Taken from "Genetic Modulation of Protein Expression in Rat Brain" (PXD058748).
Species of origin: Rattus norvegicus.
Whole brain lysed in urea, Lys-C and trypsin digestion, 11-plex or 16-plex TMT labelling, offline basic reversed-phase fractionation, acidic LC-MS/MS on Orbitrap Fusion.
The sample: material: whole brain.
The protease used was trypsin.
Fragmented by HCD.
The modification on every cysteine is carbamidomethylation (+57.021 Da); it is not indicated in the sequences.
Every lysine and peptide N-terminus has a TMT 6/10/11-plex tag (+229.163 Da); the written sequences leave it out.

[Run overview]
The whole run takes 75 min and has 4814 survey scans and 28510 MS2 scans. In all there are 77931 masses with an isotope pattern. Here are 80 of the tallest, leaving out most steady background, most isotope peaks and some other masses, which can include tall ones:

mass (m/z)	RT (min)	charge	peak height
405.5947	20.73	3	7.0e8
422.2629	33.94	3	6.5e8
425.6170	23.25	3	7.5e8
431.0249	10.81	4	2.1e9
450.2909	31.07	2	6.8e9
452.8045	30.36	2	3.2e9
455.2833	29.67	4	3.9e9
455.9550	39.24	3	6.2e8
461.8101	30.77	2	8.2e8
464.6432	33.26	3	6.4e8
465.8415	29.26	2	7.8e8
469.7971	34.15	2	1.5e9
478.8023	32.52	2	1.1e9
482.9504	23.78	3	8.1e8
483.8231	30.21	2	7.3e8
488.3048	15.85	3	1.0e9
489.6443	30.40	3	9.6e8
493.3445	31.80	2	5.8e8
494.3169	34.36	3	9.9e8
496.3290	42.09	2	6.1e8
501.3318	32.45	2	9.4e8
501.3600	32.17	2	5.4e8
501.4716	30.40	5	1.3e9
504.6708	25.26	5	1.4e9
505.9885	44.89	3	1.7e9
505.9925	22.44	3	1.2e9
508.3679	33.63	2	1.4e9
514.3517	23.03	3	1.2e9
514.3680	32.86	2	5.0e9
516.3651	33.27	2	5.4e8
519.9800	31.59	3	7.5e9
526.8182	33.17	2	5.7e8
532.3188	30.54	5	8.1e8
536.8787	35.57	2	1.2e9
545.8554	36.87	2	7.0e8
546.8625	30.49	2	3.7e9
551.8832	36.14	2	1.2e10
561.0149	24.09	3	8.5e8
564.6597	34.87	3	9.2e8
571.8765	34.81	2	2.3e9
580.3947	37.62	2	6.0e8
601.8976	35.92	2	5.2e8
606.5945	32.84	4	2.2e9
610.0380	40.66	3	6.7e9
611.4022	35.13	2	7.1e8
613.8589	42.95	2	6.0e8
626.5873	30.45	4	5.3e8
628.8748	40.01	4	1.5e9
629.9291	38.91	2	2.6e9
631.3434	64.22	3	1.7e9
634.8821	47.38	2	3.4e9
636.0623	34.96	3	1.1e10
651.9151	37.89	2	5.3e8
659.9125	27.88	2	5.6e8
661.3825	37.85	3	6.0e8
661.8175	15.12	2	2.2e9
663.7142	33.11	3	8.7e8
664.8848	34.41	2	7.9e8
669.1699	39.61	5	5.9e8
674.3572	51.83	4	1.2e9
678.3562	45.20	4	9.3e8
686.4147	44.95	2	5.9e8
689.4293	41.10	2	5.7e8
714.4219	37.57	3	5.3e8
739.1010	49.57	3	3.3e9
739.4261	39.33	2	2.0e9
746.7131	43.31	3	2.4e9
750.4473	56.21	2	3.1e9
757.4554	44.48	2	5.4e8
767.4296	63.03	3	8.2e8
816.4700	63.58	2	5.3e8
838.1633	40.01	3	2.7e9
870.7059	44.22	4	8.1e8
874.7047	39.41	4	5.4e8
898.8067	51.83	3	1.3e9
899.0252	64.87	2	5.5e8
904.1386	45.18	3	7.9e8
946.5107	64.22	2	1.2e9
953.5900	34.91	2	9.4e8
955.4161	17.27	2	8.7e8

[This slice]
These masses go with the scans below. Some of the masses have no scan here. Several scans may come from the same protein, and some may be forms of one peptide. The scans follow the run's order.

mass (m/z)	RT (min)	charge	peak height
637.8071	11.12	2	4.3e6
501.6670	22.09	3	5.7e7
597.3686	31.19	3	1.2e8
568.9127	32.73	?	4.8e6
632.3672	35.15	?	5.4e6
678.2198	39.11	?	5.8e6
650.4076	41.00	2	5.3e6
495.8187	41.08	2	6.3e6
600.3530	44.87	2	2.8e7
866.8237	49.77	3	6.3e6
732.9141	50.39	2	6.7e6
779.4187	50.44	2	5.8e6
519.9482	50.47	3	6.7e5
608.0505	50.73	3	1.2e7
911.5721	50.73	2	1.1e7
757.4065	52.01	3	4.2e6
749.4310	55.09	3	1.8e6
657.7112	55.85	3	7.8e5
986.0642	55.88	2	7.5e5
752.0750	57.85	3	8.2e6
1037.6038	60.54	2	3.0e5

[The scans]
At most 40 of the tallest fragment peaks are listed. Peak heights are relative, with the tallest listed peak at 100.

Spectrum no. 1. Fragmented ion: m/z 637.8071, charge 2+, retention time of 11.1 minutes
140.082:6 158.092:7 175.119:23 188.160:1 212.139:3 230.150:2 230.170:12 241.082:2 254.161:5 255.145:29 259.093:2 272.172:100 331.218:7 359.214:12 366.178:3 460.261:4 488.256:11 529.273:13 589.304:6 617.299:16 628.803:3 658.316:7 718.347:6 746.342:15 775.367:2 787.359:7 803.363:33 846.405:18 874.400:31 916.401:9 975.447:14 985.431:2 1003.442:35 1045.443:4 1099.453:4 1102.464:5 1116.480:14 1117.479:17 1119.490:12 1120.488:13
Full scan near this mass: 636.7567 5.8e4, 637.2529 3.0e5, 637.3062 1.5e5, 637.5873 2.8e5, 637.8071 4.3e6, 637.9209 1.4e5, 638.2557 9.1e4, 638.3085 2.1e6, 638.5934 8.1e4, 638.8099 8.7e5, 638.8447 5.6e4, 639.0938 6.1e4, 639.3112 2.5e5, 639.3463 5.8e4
Interpretation: EEEEGAEPR 99%
Labelled peaks: 158.092 is y_1-NH3; 175.119 is y_1; 230.170 is intact tag; 241.082 is EE-H2O internal; 254.161 is y_2-H2O; 255.145 is y_2-NH3; 259.093 is EE internal; 272.172 is y_2; 331.218 is a_1; 359.214 is b_1; 460.261 is a_2; 488.256 is b_2; 529.273 is y_5; 589.304 is a_3; 617.299 is b_3; 628.803 is precursor-H2O²⁺; 658.316 is y_6; 718.347 is a_4; 746.342 is b_4; 775.367 is a_5; 787.359 is y_7; 803.363 is b_5; 846.405 is a_6; 874.400 is b_6; 916.401 is y_8; 975.447 is a_7; 985.431 is b_7-H2O; 1003.442 is b_7

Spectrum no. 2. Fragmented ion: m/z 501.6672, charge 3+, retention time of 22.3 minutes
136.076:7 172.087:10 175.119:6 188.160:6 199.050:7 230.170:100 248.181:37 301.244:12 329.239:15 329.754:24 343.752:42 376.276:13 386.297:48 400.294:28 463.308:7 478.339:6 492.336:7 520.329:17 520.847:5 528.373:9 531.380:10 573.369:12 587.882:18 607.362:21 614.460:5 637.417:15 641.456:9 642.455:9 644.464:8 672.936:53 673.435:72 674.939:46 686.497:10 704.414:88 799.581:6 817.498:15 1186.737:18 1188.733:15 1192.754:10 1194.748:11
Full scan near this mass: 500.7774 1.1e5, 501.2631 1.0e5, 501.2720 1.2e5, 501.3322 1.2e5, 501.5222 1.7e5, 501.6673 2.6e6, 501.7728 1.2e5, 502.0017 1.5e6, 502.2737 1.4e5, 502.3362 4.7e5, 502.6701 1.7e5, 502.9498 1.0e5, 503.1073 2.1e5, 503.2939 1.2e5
Interpretation: VKLPSGSK 99%
Labelled peaks: 230.170 is intact tag; 301.244 is a_1; 329.239 is b_1; 343.752 is b_2²⁺; 376.276 is y_1; 400.294 is b_3²⁺; 463.308 is y_2; 492.336 is b_5²⁺; 520.329 is y_3; 520.847 is b_6²⁺; 587.882 is y_7²⁺; 607.362 is y_4; 686.497 is b_2; 704.414 is y_5; 799.581 is b_3; 817.498 is y_6

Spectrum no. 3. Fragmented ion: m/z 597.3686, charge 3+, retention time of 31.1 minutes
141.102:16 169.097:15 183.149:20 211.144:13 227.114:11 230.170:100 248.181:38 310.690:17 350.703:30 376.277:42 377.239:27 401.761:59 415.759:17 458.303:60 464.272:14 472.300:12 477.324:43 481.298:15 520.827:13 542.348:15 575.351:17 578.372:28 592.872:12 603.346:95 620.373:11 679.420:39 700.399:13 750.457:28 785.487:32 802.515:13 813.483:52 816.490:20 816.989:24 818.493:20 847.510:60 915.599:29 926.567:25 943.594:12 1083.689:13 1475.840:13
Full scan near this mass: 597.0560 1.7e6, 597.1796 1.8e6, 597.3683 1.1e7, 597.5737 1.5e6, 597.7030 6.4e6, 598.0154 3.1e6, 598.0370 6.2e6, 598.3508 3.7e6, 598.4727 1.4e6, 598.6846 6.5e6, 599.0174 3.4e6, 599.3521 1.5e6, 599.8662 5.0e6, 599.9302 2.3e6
Interpretation: FSRPLLPATTTK 99%
Labelled peaks: 141.102 is PA-CO internal; 169.097 is PA internal; 183.149 is PL-CO internal; 211.144 is PL internal; 230.170 is intact tag; 310.690 is b_3²⁺; 350.703 is b_4-NH3²⁺; 376.277 is y_1; 377.239 is b_1; 415.759 is b_5²⁺; 464.272 is b_2; 472.300 is b_6²⁺; 477.324 is y_2; 520.827 is b_7²⁺; 578.372 is y_3; 603.346 is b_3-NH3; 620.373 is b_3; 679.420 is y_4; 700.399 is b_4-NH3; 750.457 is y_5; 813.483 is b_5-NH3; 847.510 is y_6; 915.599 is a_6; 926.567 is b_6-NH3; 943.594 is b_6

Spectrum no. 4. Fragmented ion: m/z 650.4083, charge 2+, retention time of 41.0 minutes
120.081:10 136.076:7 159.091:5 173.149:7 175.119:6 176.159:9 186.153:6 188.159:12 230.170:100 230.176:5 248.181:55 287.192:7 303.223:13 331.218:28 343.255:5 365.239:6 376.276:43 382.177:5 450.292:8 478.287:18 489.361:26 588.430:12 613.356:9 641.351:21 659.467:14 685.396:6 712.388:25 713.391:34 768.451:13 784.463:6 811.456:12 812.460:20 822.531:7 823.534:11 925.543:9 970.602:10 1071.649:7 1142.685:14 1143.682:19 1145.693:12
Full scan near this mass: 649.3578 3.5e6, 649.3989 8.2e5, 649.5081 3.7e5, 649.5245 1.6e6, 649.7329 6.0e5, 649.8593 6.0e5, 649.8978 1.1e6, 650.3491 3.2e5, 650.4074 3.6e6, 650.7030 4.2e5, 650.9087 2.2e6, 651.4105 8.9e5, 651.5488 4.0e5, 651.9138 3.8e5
Interpretation: TFYAVLK 99%
Labelled peaks: 120.081 is imm(F); 136.076 is imm(Y); 230.170 is intact tag; 303.223 is a_1; 331.218 is b_1; 376.276 is y_1; 382.177 is FYA internal; 450.292 is a_2; 478.287 is b_2; 489.361 is y_2; 588.430 is y_3; 613.356 is a_3; 641.351 is b_3; 659.467 is y_4; 712.388 is b_4; 811.456 is b_5; 822.531 is y_5

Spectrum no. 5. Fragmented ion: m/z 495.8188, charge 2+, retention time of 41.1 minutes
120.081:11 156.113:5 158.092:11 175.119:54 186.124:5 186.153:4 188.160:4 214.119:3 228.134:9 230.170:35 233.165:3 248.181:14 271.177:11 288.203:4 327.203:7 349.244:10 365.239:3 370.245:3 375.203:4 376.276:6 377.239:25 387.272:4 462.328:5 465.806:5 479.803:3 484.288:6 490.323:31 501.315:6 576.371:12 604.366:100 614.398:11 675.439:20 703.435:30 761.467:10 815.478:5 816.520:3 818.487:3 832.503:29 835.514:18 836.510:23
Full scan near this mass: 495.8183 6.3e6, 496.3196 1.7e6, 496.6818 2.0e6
Interpretation: LFGGVLR 40%; else FIAAALR 30%; else FLGGVLR 20%
Labelled peaks (top candidate): 120.081 is imm(F); 158.092 is y_1-NH3; 175.119 is y_1; 214.119 is GGV internal; 230.170 is intact tag; 271.177 is y_2-NH3; 288.203 is y_2; 327.203 is GGVL internal; 370.245 is y_3-NH3; 387.272 is y_3; 462.328 is a_2; 484.288 is y_5-NH3; 490.323 is b_2; 501.315 is y_5; 576.371 is a_4; 604.366 is b_4; 675.439 is a_5; 703.435 is b_5; 816.520 is b_6

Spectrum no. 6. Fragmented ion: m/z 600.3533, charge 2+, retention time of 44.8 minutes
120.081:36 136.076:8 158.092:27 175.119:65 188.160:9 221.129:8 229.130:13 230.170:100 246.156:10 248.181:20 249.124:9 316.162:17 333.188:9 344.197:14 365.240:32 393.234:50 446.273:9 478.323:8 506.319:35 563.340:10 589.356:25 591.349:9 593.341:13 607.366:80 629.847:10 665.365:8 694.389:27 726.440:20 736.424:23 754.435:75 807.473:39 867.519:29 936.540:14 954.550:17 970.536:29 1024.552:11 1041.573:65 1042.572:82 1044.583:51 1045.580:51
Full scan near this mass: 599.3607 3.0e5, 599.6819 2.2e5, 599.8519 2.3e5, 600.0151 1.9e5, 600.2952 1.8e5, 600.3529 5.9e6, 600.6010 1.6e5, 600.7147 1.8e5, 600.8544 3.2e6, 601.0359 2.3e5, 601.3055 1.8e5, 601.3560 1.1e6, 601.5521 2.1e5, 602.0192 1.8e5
Interpretation: YLTFLSAR 99%
Labelled peaks: 120.081 is imm(F); 136.076 is imm(Y); 158.092 is y_1-NH3; 175.119 is y_1; 221.129 is TF-CO internal; 229.130 is y_2-NH3; 230.170 is intact tag; 246.156 is y_2; 249.124 is TF internal; 316.162 is y_3-NH3; 333.188 is y_3; 365.240 is a_1; 393.234 is b_1; 446.273 is y_4; 478.323 is a_2; 506.319 is b_2; 589.356 is b_3-H2O; 591.349 is precursor-H2O²⁺; 593.341 is y_5; 607.366 is b_3; 694.389 is y_6; 726.440 is a_4; 736.424 is b_4-H2O; 754.435 is b_4; 807.473 is y_7; 867.519 is b_5; 936.540 is b_6-H2O; 954.550 is b_6

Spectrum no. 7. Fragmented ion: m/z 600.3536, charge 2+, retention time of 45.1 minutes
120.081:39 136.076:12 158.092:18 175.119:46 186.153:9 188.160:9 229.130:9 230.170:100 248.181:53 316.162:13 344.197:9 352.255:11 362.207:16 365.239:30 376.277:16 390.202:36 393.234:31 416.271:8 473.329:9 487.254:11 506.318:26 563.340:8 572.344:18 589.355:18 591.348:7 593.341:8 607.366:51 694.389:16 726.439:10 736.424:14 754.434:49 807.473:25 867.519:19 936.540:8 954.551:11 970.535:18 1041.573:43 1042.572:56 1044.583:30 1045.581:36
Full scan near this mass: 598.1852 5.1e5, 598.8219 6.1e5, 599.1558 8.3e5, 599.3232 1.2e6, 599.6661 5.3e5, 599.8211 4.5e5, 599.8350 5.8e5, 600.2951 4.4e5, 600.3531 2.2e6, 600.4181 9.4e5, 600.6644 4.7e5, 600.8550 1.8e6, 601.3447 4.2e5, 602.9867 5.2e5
The same precursor as scan 6 and at about the same time. Recurring here: scan 6's b_3, b_4, b_5, b_6, y_1, y_5, y_6 and y_7.
Interpretation: YLTFLSAR 99%
Labelled peaks: 120.081 is imm(F); 136.076 is imm(Y); 158.092 is y_1-NH3; 175.119 is y_1; 229.130 is y_2-NH3; 230.170 is intact tag; 316.162 is y_3-NH3; 344.197 is LTF-H2O internal; 362.207 is LTF internal; 365.239 is a_1; 393.234 is b_1; 506.318 is b_2; 589.355 is b_3-H2O; 591.348 is precursor-H2O²⁺; 593.341 is y_5; 607.366 is b_3; 694.389 is y_6; 726.439 is a_4; 736.424 is b_4-H2O; 754.434 is b_4; 807.473 is y_7; 867.519 is b_5; 936.540 is b_6-H2O; 954.551 is b_6

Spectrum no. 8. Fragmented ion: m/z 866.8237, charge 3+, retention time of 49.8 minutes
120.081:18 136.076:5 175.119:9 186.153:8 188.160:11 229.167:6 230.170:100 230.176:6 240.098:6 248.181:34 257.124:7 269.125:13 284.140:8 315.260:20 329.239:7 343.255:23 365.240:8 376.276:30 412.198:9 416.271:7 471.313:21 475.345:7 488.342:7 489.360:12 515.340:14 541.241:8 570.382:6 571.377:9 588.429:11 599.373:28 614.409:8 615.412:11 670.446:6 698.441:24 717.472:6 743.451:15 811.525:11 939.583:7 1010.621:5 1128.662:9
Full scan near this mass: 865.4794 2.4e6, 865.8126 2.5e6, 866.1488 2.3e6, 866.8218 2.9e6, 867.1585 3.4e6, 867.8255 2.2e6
Interpretation: LQQVLQAGCSRPWQEVLK 99%
Labelled peaks: 230.170 is intact tag; 257.124 is QAG internal; 315.260 is a_1; 343.255 is b_1; 376.276 is y_1; 412.198 is PWQ internal; 471.313 is b_2; 489.360 is y_2; 541.241 is PWQE internal; 571.377 is a_3; 588.429 is y_3; 599.373 is b_3; 670.446 is a_4; 698.441 is b_4; 717.472 is y_4; 811.525 is b_5; 939.583 is b_6; 1010.621 is b_7; 1128.662 is y_7

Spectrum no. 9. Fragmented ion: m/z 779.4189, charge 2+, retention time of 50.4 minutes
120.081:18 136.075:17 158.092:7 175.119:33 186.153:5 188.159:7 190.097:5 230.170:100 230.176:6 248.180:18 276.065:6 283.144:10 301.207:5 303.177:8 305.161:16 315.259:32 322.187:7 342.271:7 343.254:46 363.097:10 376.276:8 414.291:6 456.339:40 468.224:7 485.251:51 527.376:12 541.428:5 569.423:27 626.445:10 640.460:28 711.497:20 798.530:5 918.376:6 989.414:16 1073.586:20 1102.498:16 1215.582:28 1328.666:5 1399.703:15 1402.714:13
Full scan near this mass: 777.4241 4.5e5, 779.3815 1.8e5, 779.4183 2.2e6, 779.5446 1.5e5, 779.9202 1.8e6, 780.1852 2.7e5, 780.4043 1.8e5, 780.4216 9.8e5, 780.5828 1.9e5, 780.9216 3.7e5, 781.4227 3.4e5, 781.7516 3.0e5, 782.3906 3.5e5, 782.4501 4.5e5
Interpretation: ILLAASCDYFR 99%
Labelled peaks: 120.081 is imm(F); 136.075 is imm(Y); 158.092 is y_1-NH3; 175.119 is y_1; 230.170 is intact tag; 276.065 is CD internal; 305.161 is y_2-NH3; 315.259 is a_1; 322.187 is y_2; 343.254 is b_1; 363.097 is SCD internal; 456.339 is b_2; 468.224 is y_3-NH3; 485.251 is y_3; 541.428 is a_3; 569.423 is b_3; 640.460 is b_4; 711.497 is b_5; 798.530 is b_6; 918.376 is y_7; 989.414 is y_8; 1073.586 is b_8; 1102.498 is y_9; 1215.582 is y_10

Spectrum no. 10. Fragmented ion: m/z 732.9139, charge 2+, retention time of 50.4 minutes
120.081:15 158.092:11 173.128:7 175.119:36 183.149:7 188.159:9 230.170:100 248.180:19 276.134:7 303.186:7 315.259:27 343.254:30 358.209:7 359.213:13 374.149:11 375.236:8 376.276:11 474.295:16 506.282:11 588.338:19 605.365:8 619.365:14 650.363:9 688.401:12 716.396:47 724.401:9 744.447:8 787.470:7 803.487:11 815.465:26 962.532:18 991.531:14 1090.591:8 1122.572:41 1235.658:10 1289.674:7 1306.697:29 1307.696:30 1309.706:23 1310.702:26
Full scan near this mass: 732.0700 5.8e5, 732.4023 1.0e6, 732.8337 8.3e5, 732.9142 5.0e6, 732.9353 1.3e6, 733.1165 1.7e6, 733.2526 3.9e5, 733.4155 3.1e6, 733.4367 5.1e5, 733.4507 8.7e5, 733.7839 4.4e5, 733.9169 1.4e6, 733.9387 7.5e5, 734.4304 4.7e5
Interpretation: IMNQVFQSLR 99%
Labelled peaks: 120.081 is imm(F); 158.092 is y_1-NH3; 175.119 is y_1; 230.170 is intact tag; 276.134 is FQ internal; 315.259 is a_1; 343.254 is b_1; 358.209 is y_3-NH3; 374.149 is MNQ internal; 375.236 is y_3; 474.295 is b_2; 588.338 is b_3; 650.363 is y_5; 688.401 is a_4; 716.396 is b_4; 724.401 is precursor-NH3²⁺; 787.470 is a_5; 815.465 is b_5; 962.532 is b_6; 991.531 is y_8; 1090.591 is b_7; 1122.572 is y_9

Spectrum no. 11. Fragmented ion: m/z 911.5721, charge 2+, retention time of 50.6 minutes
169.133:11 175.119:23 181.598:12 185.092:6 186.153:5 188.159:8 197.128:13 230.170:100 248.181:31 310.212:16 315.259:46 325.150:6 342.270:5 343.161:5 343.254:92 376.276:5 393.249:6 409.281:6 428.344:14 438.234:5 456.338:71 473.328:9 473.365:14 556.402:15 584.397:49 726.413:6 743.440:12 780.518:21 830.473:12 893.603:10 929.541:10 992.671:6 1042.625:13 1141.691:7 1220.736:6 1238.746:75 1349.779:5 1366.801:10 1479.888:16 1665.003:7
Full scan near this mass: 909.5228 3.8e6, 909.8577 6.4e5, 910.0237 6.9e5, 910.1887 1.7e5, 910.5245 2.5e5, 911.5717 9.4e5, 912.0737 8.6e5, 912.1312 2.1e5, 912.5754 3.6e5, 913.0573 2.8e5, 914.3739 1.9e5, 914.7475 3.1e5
Interpretation: LLQPVIVSPSGTILR 99%
Labelled peaks: 169.133 is PV-CO internal; 175.119 is y_1; 185.092 is SP internal; 197.128 is PV internal; 230.170 is intact tag; 310.212 is PVI internal; 315.259 is a_1; 343.161 is PSGT internal; 343.254 is b_1; 409.281 is PVIV internal; 428.344 is a_2; 456.338 is b_2; 556.402 is a_3; 584.397 is b_3; 726.413 is y_7-NH3; 743.440 is y_7; 780.518 is b_5; 830.473 is y_8; 893.603 is b_6; 929.541 is y_9; 992.671 is b_7; 1042.625 is y_10; 1141.691 is y_11; 1220.736 is y_12-H2O; 1238.746 is y_12; 1349.779 is y_13-NH3; 1366.801 is y_13; 1479.888 is y_14

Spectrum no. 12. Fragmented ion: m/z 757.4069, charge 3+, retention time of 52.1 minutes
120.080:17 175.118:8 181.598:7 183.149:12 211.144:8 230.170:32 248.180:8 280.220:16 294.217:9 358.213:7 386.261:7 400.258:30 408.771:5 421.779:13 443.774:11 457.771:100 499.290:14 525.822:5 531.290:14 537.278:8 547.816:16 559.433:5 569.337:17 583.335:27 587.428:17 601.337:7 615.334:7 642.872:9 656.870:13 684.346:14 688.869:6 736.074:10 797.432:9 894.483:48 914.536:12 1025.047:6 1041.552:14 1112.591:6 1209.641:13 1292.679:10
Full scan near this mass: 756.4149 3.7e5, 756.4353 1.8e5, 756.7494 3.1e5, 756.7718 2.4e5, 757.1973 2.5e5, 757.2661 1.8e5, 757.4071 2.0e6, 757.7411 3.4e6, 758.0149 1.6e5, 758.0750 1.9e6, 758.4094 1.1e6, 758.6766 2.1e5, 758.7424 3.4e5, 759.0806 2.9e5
Interpretation: KPDDM(+15.99)PAFPLFSAFGR 99%
Labelled peaks: 120.080 is imm(F); 175.118 is y_1; 183.149 is PL-CO internal; 211.144 is PL internal; 230.170 is intact tag; 294.217 is b_1²⁺; 358.213 is FPL internal; 400.258 is b_3²⁺; 457.771 is b_4²⁺; 531.290 is b_5²⁺; 537.278 is y_5; 559.433 is a_1; 587.428 is b_1; 615.334 is b_7²⁺; 684.346 is y_6; 688.869 is b_8²⁺; 736.074 is precursor-CH4SO³⁺; 797.432 is y_7; 894.483 is y_8; 914.536 is b_4; 1041.552 is y_9; 1112.591 is y_10; 1209.641 is y_11; 1292.679 is y_12-CH4SO

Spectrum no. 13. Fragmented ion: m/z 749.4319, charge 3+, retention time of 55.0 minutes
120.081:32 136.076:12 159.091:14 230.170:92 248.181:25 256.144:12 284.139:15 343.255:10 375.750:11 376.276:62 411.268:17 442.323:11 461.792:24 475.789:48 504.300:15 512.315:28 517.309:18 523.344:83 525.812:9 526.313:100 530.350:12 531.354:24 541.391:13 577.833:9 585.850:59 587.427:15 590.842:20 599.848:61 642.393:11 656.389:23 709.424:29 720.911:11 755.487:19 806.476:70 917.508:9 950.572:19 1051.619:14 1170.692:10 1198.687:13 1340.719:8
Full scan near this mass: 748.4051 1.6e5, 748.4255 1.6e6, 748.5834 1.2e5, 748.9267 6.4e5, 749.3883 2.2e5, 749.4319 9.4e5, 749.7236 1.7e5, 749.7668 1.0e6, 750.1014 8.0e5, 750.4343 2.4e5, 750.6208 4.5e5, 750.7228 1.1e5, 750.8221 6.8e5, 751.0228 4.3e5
Interpretation: KYAETFLEPWFK 99%
Labelled peaks: 120.081 is imm(F); 136.076 is imm(Y); 159.091 is imm(W); 230.170 is intact tag; 256.144 is PW-CO internal; 284.139 is PW internal; 375.750 is b_2²⁺; 376.276 is y_1; 411.268 is b_3²⁺; 475.789 is b_4²⁺; 517.309 is b_5-H2O²⁺; 523.344 is y_2; 526.313 is b_5²⁺; 587.427 is b_1; 590.842 is b_6-H2O²⁺; 599.848 is b_6²⁺; 656.389 is b_7²⁺; 709.424 is y_3; 720.911 is b_8²⁺; 806.476 is y_4; 917.508 is y_5-H2O; 950.572 is b_4; 1051.619 is b_5; 1170.692 is a_6; 1198.687 is b_6

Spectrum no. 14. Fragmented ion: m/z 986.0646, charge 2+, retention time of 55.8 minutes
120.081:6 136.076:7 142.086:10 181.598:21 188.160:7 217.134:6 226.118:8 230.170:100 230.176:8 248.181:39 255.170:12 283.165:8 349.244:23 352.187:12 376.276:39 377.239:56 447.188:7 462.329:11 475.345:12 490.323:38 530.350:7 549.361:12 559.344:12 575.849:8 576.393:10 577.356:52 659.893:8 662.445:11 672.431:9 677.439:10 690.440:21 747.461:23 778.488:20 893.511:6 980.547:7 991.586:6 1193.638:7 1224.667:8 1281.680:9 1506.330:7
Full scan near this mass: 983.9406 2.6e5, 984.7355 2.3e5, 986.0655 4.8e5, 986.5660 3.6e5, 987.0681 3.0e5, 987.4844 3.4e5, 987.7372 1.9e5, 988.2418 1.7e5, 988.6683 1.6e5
Interpretation: FLSLGPFSDTTTVK 99%
Labelled peaks: 120.081 is imm(F); 230.170 is intact tag; 349.244 is a_1; 376.276 is y_1; 377.239 is b_1; 447.188 is PFSD internal; 462.329 is a_2; 475.345 is y_2; 490.323 is b_2; 549.361 is a_3; 559.344 is b_3-H2O; 576.393 is y_3; 577.356 is b_3; 662.445 is a_4; 672.431 is b_4-H2O; 677.439 is y_4; 690.440 is b_4; 747.461 is b_5; 778.488 is y_5; 893.511 is y_6; 980.547 is y_7; 991.586 is b_7; 1193.638 is b_9; 1224.667 is y_9; 1281.680 is y_10

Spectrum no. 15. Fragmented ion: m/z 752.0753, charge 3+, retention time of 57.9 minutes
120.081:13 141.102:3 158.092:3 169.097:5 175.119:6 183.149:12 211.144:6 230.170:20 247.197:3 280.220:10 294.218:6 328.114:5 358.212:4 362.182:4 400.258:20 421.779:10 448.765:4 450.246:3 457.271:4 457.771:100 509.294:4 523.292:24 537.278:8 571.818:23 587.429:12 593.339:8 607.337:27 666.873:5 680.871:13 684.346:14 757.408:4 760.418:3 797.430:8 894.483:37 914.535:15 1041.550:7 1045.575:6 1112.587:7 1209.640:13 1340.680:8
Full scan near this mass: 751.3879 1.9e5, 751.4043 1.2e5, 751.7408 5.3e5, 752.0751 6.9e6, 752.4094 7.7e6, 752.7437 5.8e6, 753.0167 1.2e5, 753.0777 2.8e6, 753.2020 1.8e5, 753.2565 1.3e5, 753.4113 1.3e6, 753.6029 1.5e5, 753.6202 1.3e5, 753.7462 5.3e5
Against scan 12, this peptide measures about 15.99 Da lighter. Recurring here: that scan's y_1, y_5, y_6, y_7, y_8, y_9, y_10 and y_11. Shifted by that mass, divided by the ion's charge: scan 12's b_5²⁺ to 523.292, b_7²⁺ to 607.337, b_8²⁺ to 680.871.
Interpretation: KPDDMPAFPLFSAFGR 99%
Labelled peaks: 120.081 is imm(F); 141.102 is PA-CO internal; 158.092 is y_1-NH3; 169.097 is PA internal; 175.119 is y_1; 183.149 is PL-CO internal; 211.144 is PL internal; 230.170 is intact tag; 294.218 is b_1²⁺; 328.114 is PDD internal; 358.212 is FPL internal; 362.182 is y_3-NH3; 400.258 is b_3²⁺; 448.765 is b_4-H2O²⁺; 450.246 is y_4; 457.771 is b_4²⁺; 523.292 is b_5²⁺; 537.278 is y_5; 571.818 is b_6²⁺; 587.429 is b_1; 607.337 is b_7²⁺; 680.871 is b_8²⁺; 684.346 is y_6; 797.430 is y_7; 894.483 is y_8; 914.535 is b_4; 1041.550 is y_9; 1045.575 is b_5; 1112.587 is y_10; 1209.640 is y_11; 1340.680 is y_12

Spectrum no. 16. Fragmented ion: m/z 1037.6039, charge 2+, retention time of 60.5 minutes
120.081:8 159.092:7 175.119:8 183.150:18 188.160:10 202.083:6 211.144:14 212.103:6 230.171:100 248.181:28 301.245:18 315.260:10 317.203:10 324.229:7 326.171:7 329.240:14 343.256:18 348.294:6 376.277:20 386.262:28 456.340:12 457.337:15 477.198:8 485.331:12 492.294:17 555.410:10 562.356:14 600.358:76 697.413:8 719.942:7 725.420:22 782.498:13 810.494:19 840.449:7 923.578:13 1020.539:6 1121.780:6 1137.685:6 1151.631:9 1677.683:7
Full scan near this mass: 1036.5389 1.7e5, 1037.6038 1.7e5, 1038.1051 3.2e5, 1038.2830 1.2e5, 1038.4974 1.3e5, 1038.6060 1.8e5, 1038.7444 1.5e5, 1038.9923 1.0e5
Interpretation: VGVDPLIIPTDYWK 99%
Labelled peaks: 159.092 is imm(W); 183.150 is PL-CO internal; 211.144 is PL internal; 230.171 is intact tag; 301.245 is a_1; 324.229 is PLI internal; 326.171 is DPL internal; 329.240 is b_1; 376.277 is y_1; 386.262 is b_2; 457.337 is a_3; 477.198 is PTDY internal; 485.331 is b_3; 562.356 is y_2; 600.358 is b_4; 697.413 is b_5; 725.420 is y_3; 782.498 is a_6; 810.494 is b_6; 840.449 is y_4; 923.578 is b_7; 1020.539 is y_6-H2O; 1151.631 is y_7

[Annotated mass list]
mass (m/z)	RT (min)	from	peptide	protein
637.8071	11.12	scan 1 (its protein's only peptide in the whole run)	EEEEGAEPR	Akap17a (rests on one peptide)
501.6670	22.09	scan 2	VKLPSGSK	Rpl8
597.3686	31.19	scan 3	FSRPLLPATTTK	Psd3
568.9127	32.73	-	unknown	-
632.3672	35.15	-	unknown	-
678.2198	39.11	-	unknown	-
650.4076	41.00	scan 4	TFYAVLK	Psd3
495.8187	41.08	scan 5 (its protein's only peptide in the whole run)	LFGGVLR (only a guess)	Crtap, if the peptide is right (rests on one peptide)
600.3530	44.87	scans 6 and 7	YLTFLSAR	Slc44a2
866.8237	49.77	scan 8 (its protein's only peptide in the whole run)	LQQVLQAGCSRPWQEVLK	Ace (rests on one peptide)
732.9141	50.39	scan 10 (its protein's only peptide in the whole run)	IMNQVFQSLR	Fkbp15 (rests on one peptide)
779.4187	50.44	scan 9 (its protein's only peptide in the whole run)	ILLAASCDYFR	Klhl22 (rests on one peptide)
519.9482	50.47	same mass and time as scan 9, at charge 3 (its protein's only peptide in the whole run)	ILLAASCDYFR	Klhl22 (rests on one peptide)
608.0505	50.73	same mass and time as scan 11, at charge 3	LLQPVIVSPSGTILR	Stxbp5
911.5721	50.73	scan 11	LLQPVIVSPSGTILR	Stxbp5
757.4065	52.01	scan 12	KPDDM(+15.99)PAFPLFSAFGR	Slc44a2
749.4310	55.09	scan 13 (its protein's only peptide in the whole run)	KYAETFLEPWFK	THUMP domain containing 1 (A0ABK0LET2) (rests on one peptide)
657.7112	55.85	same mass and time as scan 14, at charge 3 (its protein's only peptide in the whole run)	FLSLGPFSDTTTVK	Cdh7 (rests on one peptide)
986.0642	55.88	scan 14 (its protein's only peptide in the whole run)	FLSLGPFSDTTTVK	Cdh7 (rests on one peptide)
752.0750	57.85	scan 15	KPDDMPAFPLFSAFGR	Slc44a2
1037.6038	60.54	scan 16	VGVDPLIIPTDYWK	Xpnpep1

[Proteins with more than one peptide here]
- Scans 3 and 4: 2 peptides of Pleckstrin and Sec7 domain containing 3 (Psd3, A0A8I5Y8H6). These scans cover residues 1062-1068 and 1163-1174 of its 1296 residues.
- Scans 6, 7, 12 and 15: 2 peptides of Choline transporter-like protein 2 (Slc44a2, B4F795). These scans cover residues 120-127 and 480-495 of its 705 residues.